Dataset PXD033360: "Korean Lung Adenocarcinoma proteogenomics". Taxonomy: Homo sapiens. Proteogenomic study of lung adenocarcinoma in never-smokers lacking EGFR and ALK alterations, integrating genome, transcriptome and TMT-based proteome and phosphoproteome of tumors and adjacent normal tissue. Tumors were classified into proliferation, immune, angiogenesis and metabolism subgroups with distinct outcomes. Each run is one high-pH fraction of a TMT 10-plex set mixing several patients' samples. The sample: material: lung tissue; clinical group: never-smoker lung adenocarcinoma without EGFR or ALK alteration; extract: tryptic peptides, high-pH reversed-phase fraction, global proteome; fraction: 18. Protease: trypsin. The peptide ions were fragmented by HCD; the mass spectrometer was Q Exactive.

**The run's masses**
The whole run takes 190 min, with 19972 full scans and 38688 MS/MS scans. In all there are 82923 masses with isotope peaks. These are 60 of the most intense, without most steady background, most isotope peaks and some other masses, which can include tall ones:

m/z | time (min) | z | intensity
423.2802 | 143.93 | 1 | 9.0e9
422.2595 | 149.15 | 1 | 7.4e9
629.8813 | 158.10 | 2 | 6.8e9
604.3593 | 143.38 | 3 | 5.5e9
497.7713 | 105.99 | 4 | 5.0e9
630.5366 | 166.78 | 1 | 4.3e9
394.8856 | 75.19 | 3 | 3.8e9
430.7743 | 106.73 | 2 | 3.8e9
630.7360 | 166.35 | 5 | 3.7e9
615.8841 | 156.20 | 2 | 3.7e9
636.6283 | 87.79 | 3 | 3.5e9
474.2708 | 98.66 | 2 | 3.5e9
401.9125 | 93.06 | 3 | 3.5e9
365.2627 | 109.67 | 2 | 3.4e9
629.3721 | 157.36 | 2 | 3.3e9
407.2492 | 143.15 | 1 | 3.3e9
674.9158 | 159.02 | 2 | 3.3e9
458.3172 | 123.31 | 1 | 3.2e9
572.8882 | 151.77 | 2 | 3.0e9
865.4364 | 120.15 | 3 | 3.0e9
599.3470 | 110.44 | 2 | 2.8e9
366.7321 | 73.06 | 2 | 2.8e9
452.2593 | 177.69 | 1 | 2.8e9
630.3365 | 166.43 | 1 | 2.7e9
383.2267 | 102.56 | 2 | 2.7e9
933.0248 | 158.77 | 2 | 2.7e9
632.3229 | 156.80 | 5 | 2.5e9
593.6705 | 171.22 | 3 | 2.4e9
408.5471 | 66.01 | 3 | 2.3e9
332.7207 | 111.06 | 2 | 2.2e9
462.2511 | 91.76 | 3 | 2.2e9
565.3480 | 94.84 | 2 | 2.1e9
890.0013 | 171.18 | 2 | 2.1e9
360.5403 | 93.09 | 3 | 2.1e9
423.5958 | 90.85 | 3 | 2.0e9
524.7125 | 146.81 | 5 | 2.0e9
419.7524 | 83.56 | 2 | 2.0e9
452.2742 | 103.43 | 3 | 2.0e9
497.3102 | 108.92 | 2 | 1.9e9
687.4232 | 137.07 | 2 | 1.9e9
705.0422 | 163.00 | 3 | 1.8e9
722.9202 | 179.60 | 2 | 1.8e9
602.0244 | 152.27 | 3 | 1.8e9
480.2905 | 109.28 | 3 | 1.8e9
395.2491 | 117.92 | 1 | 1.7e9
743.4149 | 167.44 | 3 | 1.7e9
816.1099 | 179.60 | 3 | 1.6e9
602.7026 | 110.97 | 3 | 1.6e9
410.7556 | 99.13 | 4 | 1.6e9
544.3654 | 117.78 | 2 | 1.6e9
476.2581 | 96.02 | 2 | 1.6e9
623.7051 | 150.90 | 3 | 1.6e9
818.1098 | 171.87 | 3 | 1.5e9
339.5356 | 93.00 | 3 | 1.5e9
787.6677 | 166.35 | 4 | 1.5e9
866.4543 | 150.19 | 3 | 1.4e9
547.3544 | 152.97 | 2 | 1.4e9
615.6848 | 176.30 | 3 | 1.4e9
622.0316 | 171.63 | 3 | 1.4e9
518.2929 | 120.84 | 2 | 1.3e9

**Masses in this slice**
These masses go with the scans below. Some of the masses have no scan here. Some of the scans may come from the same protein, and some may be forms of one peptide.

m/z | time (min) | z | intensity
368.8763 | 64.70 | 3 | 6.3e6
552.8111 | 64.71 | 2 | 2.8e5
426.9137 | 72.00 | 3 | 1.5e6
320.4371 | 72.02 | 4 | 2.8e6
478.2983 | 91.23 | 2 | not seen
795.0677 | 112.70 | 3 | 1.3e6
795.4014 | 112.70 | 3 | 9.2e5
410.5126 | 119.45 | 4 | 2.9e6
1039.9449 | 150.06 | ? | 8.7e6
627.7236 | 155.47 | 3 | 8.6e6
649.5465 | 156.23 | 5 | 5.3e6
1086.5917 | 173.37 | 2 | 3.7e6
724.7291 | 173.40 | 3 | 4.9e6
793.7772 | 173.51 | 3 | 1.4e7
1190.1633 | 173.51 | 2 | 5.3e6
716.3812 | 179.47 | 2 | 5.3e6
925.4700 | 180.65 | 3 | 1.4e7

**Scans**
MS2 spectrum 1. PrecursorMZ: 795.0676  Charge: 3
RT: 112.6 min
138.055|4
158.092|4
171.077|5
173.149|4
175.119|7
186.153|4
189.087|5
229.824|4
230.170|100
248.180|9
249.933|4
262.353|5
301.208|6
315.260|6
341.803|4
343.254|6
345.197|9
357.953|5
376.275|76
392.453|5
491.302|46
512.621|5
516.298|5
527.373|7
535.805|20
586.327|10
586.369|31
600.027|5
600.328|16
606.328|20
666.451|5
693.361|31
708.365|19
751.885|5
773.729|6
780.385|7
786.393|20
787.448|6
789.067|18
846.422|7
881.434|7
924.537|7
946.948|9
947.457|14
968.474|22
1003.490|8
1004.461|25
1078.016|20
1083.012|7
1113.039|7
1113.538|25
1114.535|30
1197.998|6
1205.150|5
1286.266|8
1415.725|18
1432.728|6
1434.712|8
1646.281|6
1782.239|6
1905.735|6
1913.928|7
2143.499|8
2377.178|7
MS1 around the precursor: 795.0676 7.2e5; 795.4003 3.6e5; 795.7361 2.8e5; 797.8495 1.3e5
Peak assignments: y1 +K[TMT6plex] (376.275), y2 +D (491.302), y3 +D (606.328), y4 +S (693.361), y6 +ST (881.434), y7 +S (968.474), b1 +[TMT6plex]-L (343.254), b3 +LA (527.373), b7²⁺ (535.805), b8²⁺ +E (600.328), b10 +SE (1415.725), b10²⁺ (708.365), b11²⁺ +S (751.885), b15²⁺ (946.948), b16²⁺ +D (1004.461), b4-NH3 (666.451), b6-NH3 (924.537), b12-H2O²⁺ (786.393), a1 (315.260), p-H2O³⁺ (789.067), internal ST-H2O (171.077), internal ST (189.087), cleaved tag (230.170), b15²⁺ M+1 (947.457)
Rank 1: [TMT6plex]-LLAREEEESESSTSDDK[TMT6plex]
Confidence: very high, 99%
Not ruled out: none in contention

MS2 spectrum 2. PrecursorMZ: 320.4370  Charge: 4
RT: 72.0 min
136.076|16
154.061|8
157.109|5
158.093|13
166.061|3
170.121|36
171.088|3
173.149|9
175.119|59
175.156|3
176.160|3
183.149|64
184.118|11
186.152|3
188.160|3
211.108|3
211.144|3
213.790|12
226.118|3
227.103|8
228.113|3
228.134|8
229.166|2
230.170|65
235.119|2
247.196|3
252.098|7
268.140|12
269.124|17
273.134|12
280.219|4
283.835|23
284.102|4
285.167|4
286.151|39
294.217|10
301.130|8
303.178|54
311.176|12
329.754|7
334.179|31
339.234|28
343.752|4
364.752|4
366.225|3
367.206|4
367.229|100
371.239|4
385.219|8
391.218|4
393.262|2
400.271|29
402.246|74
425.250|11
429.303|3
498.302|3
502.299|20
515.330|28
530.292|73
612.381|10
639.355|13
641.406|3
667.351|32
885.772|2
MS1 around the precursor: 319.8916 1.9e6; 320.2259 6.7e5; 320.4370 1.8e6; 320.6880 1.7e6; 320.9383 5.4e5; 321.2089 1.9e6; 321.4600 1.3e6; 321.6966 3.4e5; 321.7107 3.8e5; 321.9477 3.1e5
Peak assignments: y1 +R (175.119), y2 +Q (303.178), y3 +V (402.246), y4 +I (515.330), y5 +P (612.381), b1 +[TMT6plex]-H (367.229), b1²⁺ (184.118), b2 +Y (530.292), b3 +H (667.351), b3²⁺ (334.179), y1-H2O (157.109), y1-NH3 (158.093), y2-H2O (285.167), y2-NH3 (286.151), y3-NH3 (385.219), y4-NH3 (498.302), a1 (339.234), a2 (502.299), a3 (639.355), internal PI-CO (183.149), internal PI (211.144), internal VQ (228.134), internal HP (235.119), internal YH-CO (273.134), internal YH (301.130), imm. Y (136.076), cleaved tag (230.170)
Rank 1: [TMT6plex]-HYHPIVQR
Confidence: very high, 99%
Not ruled out: none in contention

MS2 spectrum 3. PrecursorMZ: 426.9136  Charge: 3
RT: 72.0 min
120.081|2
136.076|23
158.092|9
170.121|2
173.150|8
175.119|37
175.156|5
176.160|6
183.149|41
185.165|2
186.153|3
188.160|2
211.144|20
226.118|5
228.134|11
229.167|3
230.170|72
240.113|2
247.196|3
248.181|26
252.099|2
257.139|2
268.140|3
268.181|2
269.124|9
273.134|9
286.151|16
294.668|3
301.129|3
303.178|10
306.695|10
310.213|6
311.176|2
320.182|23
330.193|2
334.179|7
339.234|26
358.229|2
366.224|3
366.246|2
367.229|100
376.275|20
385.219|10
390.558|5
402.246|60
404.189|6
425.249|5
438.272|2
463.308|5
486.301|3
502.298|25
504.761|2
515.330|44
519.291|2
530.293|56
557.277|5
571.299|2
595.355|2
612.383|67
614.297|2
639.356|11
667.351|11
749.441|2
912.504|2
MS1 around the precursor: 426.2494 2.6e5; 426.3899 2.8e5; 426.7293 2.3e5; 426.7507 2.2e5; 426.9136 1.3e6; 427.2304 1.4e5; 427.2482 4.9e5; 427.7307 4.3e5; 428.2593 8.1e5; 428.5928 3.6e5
Same neutral mass as scan 2, at another charge and at about the same time. The peaks in common include that scan's b2, b3, b3²⁺, y1, y2, y3, y4 and y5.
Peak assignments: y1 +R (175.119), y2 +Q (303.178), y3 +V (402.246), y4 +I (515.330), y5 +P (612.383), y5²⁺ (306.695), y6 +H (749.441), y7 +Y (912.504), b1 +[TMT6plex]-H (367.229), b2 +Y (530.293), b3 +H (667.351), b3²⁺ (334.179), y1-NH3 (158.092), y2-NH3 (286.151), y3-NH3 (385.219), y5-NH3 (595.355), a1 (339.234), a2 (502.298), a3 (639.356), internal PI-CO (183.149), internal PI (211.144), internal VQ (228.134), internal YH-CO (273.134), internal YH (301.129), internal PIV (310.213), internal PIVQ (438.272), imm. Y (136.076), cleaved tag (230.170)
Rank 1: [TMT6plex]-HYHPIVQR
Confidence: very high, 99%
Not ruled out: none in contention

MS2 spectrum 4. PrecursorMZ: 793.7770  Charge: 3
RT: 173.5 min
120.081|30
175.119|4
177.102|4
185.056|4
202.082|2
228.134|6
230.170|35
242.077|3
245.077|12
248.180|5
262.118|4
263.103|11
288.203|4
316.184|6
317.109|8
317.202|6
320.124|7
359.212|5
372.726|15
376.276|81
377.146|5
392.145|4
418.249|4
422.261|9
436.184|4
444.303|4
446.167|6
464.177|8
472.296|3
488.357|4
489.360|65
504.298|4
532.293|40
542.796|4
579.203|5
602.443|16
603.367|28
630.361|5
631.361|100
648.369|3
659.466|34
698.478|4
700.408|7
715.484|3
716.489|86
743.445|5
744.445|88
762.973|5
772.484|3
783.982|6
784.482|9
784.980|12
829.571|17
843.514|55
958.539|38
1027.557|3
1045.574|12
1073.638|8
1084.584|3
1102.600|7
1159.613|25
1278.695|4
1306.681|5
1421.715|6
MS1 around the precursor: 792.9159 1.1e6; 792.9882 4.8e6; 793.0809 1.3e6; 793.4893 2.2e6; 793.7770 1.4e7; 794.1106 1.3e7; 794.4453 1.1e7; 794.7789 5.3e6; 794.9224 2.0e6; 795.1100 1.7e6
Peak assignments: y1 +K[TMT6plex] (376.276), y2 +L (489.360), y3 +L (602.443), y4 +G (659.466), y5 +G (716.489), y6 +L (829.571), y8 +DE (1073.638), b1 +[TMT6plex]-S (317.202), b2 +T (418.249), b3 +N (532.293), b4 +V (631.361), b5 +I (744.445), b6 +V (843.514), b7 +D (958.539), b8 +S (1045.574), b9 +G (1102.600), b10 +G (1159.613), b11 +F (1306.681), b12 +D (1421.715), y10-H2O²⁺ (630.361), b8-H2O (1027.557), b9-H2O (1084.584), a3 (504.298), a4 (603.367), a11 (1278.695), internal SGG (202.082), internal LGG (228.134), internal DE (245.077), internal GGF (262.118), internal FD (263.103), internal DSGG (317.109), internal GFD (320.124), internal GGFD (377.146), internal FDE (392.145), imm. F (120.081), cleaved tag (230.170)
Rank 1: [TMT6plex]-STNVIVDSGGFDELGGLLK[TMT6plex]
Confidence: very high, 99%
Not ruled out: none in contention

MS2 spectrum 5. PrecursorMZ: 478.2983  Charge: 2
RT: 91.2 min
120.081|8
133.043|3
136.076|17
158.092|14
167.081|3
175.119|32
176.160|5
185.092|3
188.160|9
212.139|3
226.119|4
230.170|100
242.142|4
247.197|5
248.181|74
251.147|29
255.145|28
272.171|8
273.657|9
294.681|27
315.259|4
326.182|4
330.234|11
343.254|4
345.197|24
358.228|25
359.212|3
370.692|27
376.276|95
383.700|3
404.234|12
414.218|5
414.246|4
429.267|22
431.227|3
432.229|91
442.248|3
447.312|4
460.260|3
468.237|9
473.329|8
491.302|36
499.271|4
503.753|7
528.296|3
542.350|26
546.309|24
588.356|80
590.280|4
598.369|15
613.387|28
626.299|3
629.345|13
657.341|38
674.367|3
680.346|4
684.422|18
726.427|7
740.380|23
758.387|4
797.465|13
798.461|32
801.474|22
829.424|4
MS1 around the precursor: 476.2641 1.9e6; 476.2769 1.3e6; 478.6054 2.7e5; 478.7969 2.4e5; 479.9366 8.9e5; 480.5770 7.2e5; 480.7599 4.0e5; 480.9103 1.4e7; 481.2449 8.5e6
Peak assignments: y1 +R (175.119), y2 +P (272.171), y4 +AA (414.246), y6 +AL (598.369), b1 +[TMT6plex]-Q (358.228), b2 +A (429.267), b3 +L (542.350), b4 +A (613.387), b5 +A (684.422), y1-NH3 (158.092), y2-NH3 (255.145), y3-NH3 (326.182), a1 (330.234), cleaved tag (230.170)
Rank 1: [TMT6plex]-QALAAPR
Confidence: very high, 99%
Not ruled out: none in contention

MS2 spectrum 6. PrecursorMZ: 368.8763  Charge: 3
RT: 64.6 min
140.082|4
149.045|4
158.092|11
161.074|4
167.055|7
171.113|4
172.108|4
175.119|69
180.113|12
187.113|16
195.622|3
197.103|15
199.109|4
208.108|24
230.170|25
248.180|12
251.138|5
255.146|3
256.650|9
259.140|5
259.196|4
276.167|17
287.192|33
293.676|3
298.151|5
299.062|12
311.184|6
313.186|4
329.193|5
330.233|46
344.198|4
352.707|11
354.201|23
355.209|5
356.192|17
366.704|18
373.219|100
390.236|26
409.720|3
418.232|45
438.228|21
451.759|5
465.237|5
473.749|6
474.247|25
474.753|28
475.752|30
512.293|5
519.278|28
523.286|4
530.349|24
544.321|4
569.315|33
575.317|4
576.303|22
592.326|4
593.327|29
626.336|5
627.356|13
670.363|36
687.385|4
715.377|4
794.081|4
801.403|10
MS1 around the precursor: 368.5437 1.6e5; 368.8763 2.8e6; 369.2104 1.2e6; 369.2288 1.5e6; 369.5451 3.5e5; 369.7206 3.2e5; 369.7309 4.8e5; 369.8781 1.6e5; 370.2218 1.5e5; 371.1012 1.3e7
Peak assignments: y1 +R (175.119), y2 +T (276.167), y3 +P (373.219), y3²⁺ (187.113), y5²⁺ +GR (293.676), y6 +T (687.385), y6²⁺ (344.198), y7²⁺ +M (409.720), b1 +[TMT6plex]-G (287.192), b2 +M (418.232), b3 +T (519.278), b4 +G (576.303), b5²⁺ +R (366.704), y1-NH3 (158.092), y2-NH3 (259.140), y3-H2O (355.209), y3-NH3 (356.192), y4-NH3 (512.293), y4-NH3²⁺ (256.650), y5-NH3 (569.315), y6-NH3 (670.363), y7-NH3 (801.403), b5-NH3 (715.377), a1 (259.196), a2 (390.236), internal PT-CO (171.113), internal PT (199.109), internal GRP (311.184), cleaved tag (230.170)
Rank 1: [TMT6plex]-GMTGRPTR
Confidence: very high, 99%
Not ruled out: none in contention

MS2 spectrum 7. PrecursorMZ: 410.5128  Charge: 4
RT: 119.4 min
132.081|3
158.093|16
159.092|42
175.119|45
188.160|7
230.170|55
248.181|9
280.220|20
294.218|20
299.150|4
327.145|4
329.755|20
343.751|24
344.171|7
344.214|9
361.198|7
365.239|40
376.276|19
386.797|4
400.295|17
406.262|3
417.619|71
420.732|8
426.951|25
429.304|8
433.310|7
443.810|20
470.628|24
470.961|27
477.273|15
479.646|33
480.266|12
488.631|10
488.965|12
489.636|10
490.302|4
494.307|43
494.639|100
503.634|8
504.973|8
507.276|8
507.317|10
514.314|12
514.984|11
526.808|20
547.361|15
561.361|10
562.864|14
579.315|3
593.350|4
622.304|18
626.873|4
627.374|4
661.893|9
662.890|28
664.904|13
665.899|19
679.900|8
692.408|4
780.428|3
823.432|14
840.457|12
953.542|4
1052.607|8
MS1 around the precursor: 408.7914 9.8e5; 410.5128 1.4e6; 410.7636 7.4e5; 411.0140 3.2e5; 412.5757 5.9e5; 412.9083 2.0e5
Peak assignments: none made
Rank 1: no reliable match

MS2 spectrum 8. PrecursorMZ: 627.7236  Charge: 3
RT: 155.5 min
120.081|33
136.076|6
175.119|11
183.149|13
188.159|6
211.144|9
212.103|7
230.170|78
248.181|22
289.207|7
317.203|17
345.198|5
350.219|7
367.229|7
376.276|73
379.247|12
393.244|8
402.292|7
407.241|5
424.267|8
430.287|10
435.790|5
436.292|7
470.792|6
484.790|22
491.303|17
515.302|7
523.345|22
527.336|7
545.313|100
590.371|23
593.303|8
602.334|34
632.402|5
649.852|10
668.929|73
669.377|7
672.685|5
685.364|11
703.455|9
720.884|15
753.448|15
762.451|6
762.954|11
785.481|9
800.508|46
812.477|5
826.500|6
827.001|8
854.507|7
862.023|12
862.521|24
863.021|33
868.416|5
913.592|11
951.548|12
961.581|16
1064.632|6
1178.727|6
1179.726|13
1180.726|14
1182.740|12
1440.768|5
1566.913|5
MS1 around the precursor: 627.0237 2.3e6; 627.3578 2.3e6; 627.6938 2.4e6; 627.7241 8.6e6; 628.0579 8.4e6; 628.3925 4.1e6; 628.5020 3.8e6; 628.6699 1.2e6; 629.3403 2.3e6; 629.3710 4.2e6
Peak assignments: y1 +K[TMT6plex] (376.276), y2 +D (491.303), y3 +V (590.371), y4 +I (703.455), y5 +P (800.508), y6 +L (913.592), y10²⁺ (668.929), b1 +[TMT6plex]-S (317.203), b2 +I (430.287), b3 +D (545.313), b4 +G (602.334), b6 +PI (812.477), b7²⁺ +R (484.790), b12²⁺ (753.448), b7-NH3 (951.548), b8-NH3 (1064.632), a1 (289.207), a2 (402.292), internal PI-CO (183.149), internal PI (211.144), internal GPIR (424.267), cleaved tag (230.170)
Rank 1: [TMT6plex]-SIDGPIRLPIVDK[TMT6plex]
Confidence: very high, 99%
Not ruled out: none in contention

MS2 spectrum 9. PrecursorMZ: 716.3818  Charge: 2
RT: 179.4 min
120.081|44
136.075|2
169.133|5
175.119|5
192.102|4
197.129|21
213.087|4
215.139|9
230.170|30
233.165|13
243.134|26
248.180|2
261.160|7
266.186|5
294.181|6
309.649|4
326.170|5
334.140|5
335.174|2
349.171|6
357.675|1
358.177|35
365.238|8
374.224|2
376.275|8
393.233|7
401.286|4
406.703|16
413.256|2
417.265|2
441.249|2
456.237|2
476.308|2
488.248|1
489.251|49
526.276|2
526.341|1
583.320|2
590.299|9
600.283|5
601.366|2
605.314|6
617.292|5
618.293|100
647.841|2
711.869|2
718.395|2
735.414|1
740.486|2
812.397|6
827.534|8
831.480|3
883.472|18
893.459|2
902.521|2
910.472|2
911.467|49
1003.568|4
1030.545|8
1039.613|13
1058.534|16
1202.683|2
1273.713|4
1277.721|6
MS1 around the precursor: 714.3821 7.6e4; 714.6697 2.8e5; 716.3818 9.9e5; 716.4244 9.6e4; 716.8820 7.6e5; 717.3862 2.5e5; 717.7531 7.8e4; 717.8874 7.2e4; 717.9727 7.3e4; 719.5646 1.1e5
Peak assignments: b2 +[TMT6plex]-GS (374.224), b3 +D (489.251), b4 +E (618.293), b6 +PP (812.397), b7 +V (911.467), b8 +F (1058.534), y2-H2O (243.134), b4-H2O (600.283), b7-H2O (893.459), a4 (590.299), a7 (883.472), a8 (1030.545), internal PV-CO (169.133), internal PV (197.129), internal FL-CO (233.165), internal FL (261.160), internal PPV (294.181), internal PPVF (441.249), imm. F (120.081), cleaved tag (230.170)
Rank 1: [TMT6plex]-GSDEPPVFLEI
Confidence: very high, 98%
Not ruled out: none in contention

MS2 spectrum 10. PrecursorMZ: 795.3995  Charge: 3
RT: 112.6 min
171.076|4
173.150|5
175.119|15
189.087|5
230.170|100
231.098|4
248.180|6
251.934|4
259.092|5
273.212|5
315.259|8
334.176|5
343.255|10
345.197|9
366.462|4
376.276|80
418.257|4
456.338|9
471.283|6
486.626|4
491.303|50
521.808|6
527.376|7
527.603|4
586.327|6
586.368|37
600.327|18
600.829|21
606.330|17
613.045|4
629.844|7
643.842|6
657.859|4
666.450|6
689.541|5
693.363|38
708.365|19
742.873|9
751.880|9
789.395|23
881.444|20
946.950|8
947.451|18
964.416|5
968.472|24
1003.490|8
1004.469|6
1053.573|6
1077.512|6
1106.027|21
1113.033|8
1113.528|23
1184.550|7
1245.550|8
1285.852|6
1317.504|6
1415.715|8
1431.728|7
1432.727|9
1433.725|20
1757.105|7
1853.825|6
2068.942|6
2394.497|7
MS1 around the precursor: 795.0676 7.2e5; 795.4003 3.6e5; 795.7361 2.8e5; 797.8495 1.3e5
Peak assignments: y1 +K[TMT6plex] (376.276), y2 +D (491.303), y3 +D (606.330), y4 +S (693.363), y6 +ST (881.444), y7 +S (968.472), y9 +SE (1184.550), b1 +[TMT6plex]-L (343.255), b2 +L (456.338), b3 +A (527.376), b6²⁺ +REE (471.283), b8²⁺ +EE (600.327), b9²⁺ +S (643.842), b10 +E (1415.715), b10²⁺ (708.365), b11²⁺ +S (751.880), b15²⁺ (946.950), b16²⁺ +D (1004.469), b4-NH3 (666.450), b7-NH3 (1053.573), b11-H2O²⁺ (742.873), a1 (315.259), p-NH3³⁺ (789.395), internal ST-H2O (171.076), internal ST (189.087), internal EE-CO (231.098), internal EE (259.092), cleaved tag (230.170), b8²⁺ M+1 (600.829), b15²⁺ M+1 (947.451)
Rank 1: [TMT6plex]-LLAREEEESESSTSDDK[TMT6plex] with an M+1 precursor
Confidence: very high, 99%
Not ruled out: none in contention

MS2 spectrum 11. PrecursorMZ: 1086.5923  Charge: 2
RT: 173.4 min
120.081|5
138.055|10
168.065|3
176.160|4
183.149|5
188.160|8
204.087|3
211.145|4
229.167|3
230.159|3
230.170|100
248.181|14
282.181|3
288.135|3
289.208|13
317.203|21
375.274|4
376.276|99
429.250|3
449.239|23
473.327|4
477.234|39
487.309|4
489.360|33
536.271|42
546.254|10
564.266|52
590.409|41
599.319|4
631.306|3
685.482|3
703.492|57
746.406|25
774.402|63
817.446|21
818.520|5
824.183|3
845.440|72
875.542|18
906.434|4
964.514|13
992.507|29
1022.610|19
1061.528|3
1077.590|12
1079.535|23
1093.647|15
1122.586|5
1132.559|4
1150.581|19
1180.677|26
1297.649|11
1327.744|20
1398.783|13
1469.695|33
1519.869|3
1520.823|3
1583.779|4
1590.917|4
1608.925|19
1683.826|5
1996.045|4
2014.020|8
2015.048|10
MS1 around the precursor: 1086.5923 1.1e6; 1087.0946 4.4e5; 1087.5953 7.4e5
Peak assignments: y1 +K[TMT6plex] (376.276), y2 +I (489.360), y3 +T (590.409), y4 +L (703.492), y5 +D (818.520), y6 +G (875.542), y7 +F (1022.610), y8 +A (1093.647), y9 +S (1180.677), y10 +F (1327.744), y11 +A (1398.783), y13 +PL (1608.925), b1 +[TMT6plex]-S (317.203), b2 +C[Carbamidomethyl] (477.234), b3 +S (564.266), b5 +PL (774.402), b6 +A (845.440), b7 +F (992.507), b8 +S (1079.535), b9 +A (1150.581), b10 +F (1297.649), b12 +GD (1469.695), b14 +LT (1683.826), y4-H2O (685.482), y13-H2O (1590.917), b3-H2O (546.254), b8-H2O (1061.528), b9-H2O (1132.559), a1 (289.208), a2 (449.239), a3 (536.271), a5 (746.406), a6 (817.446), a7 (964.514), a9 (1122.586), p-H2O²⁺ (1077.590), internal PL-CO (183.149), internal PL (211.145), internal PLA (282.181), internal PLAF (429.250), imm. F (120.081), cleaved tag (230.170)
Rank 1: [TMT6plex]-SC[Carbamidomethyl]SPLAFSAFGDLTIK[TMT6plex]
Confidence: very high, 99%
Not ruled out: none in contention

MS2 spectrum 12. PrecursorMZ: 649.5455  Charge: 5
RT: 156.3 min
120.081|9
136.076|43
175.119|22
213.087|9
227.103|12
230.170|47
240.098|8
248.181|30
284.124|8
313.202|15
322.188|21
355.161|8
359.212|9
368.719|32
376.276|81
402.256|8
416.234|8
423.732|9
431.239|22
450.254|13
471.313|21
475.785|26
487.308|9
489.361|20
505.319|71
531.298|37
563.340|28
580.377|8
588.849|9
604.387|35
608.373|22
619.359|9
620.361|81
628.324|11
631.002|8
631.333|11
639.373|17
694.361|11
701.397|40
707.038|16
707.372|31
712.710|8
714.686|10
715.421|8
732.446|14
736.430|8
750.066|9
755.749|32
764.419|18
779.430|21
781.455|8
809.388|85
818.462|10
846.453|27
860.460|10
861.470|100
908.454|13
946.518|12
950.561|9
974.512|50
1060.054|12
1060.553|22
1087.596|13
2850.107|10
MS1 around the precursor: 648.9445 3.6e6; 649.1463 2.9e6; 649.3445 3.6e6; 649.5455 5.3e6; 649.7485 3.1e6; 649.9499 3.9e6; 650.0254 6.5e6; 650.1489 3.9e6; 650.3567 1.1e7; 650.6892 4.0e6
Peak assignments: y1 +K[TMT6plex] (376.276), y2 +E (505.319), y3 +V (604.387), y4 +Q (732.446), b2 +[TMT6plex]-LQ (471.313), b3 +H (608.373), b4 +Q (736.430), b4²⁺ (368.719), y2-H2O (487.308), y4-NH3 (715.421), a3 (580.377), cleaved tag (230.170)
Rank 1: [TMT6plex]-LQHQLM[Oxidation]STEDALRDALDQAQQVEK[TMT6plex] with an M+2 precursor
Confidence: high, 90%
Not ruled out: none in contention

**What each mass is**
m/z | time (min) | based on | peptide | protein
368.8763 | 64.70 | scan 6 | [TMT6plex]-GMTGRPTR | LAP3
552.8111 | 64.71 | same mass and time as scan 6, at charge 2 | [TMT6plex]-GMTGRPTR | LAP3
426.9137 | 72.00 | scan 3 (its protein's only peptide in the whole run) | [TMT6plex]-HYHPIVQR | NOC3L (rests on one peptide)
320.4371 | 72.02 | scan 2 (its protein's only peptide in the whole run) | [TMT6plex]-HYHPIVQR | NOC3L (rests on one peptide)
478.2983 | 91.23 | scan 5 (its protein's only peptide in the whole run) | [TMT6plex]-QALAAPR | VPS51 (rests on one peptide)
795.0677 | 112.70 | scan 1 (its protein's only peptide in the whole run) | [TMT6plex]-LLAREEEESESSTSDDK[TMT6plex] | MTERF4 (rests on one peptide)
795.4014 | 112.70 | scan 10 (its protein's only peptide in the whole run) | [TMT6plex]-LLAREEEESESSTSDDK[TMT6plex] with an M+1 precursor | MTERF4 (rests on one peptide)
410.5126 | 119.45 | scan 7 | not assigned | -
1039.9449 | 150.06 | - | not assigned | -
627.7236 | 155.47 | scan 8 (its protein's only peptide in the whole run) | [TMT6plex]-SIDGPIRLPIVDK[TMT6plex] | GSPT2 (rests on one peptide)
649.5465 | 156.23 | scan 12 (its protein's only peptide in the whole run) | [TMT6plex]-LQHQLM[Oxidation]STEDALRDALDQAQQVEK[TMT6plex] with an M+2 precursor | CLIP2 (rests on one peptide)
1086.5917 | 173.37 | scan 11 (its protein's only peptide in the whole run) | [TMT6plex]-SC[Carbamidomethyl]SPLAFSAFGDLTIK[TMT6plex] | MVB12A (rests on one peptide)
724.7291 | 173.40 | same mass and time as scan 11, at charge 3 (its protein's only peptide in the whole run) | [TMT6plex]-SC[Carbamidomethyl]SPLAFSAFGDLTIK[TMT6plex] | MVB12A (rests on one peptide)
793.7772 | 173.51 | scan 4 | [TMT6plex]-STNVIVDSGGFDELGGLLK[TMT6plex] | PICALM
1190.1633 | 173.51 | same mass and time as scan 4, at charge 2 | [TMT6plex]-STNVIVDSGGFDELGGLLK[TMT6plex] | PICALM
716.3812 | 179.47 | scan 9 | [TMT6plex]-GSDEPPVFLEI | LAP3
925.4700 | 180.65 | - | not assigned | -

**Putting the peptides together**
- Scans 6 and 9: 2 peptides of Cytosol aminopeptidase (LAP3, P28838). These scans cover residues 254-264 and 498-505 of its 519 residues.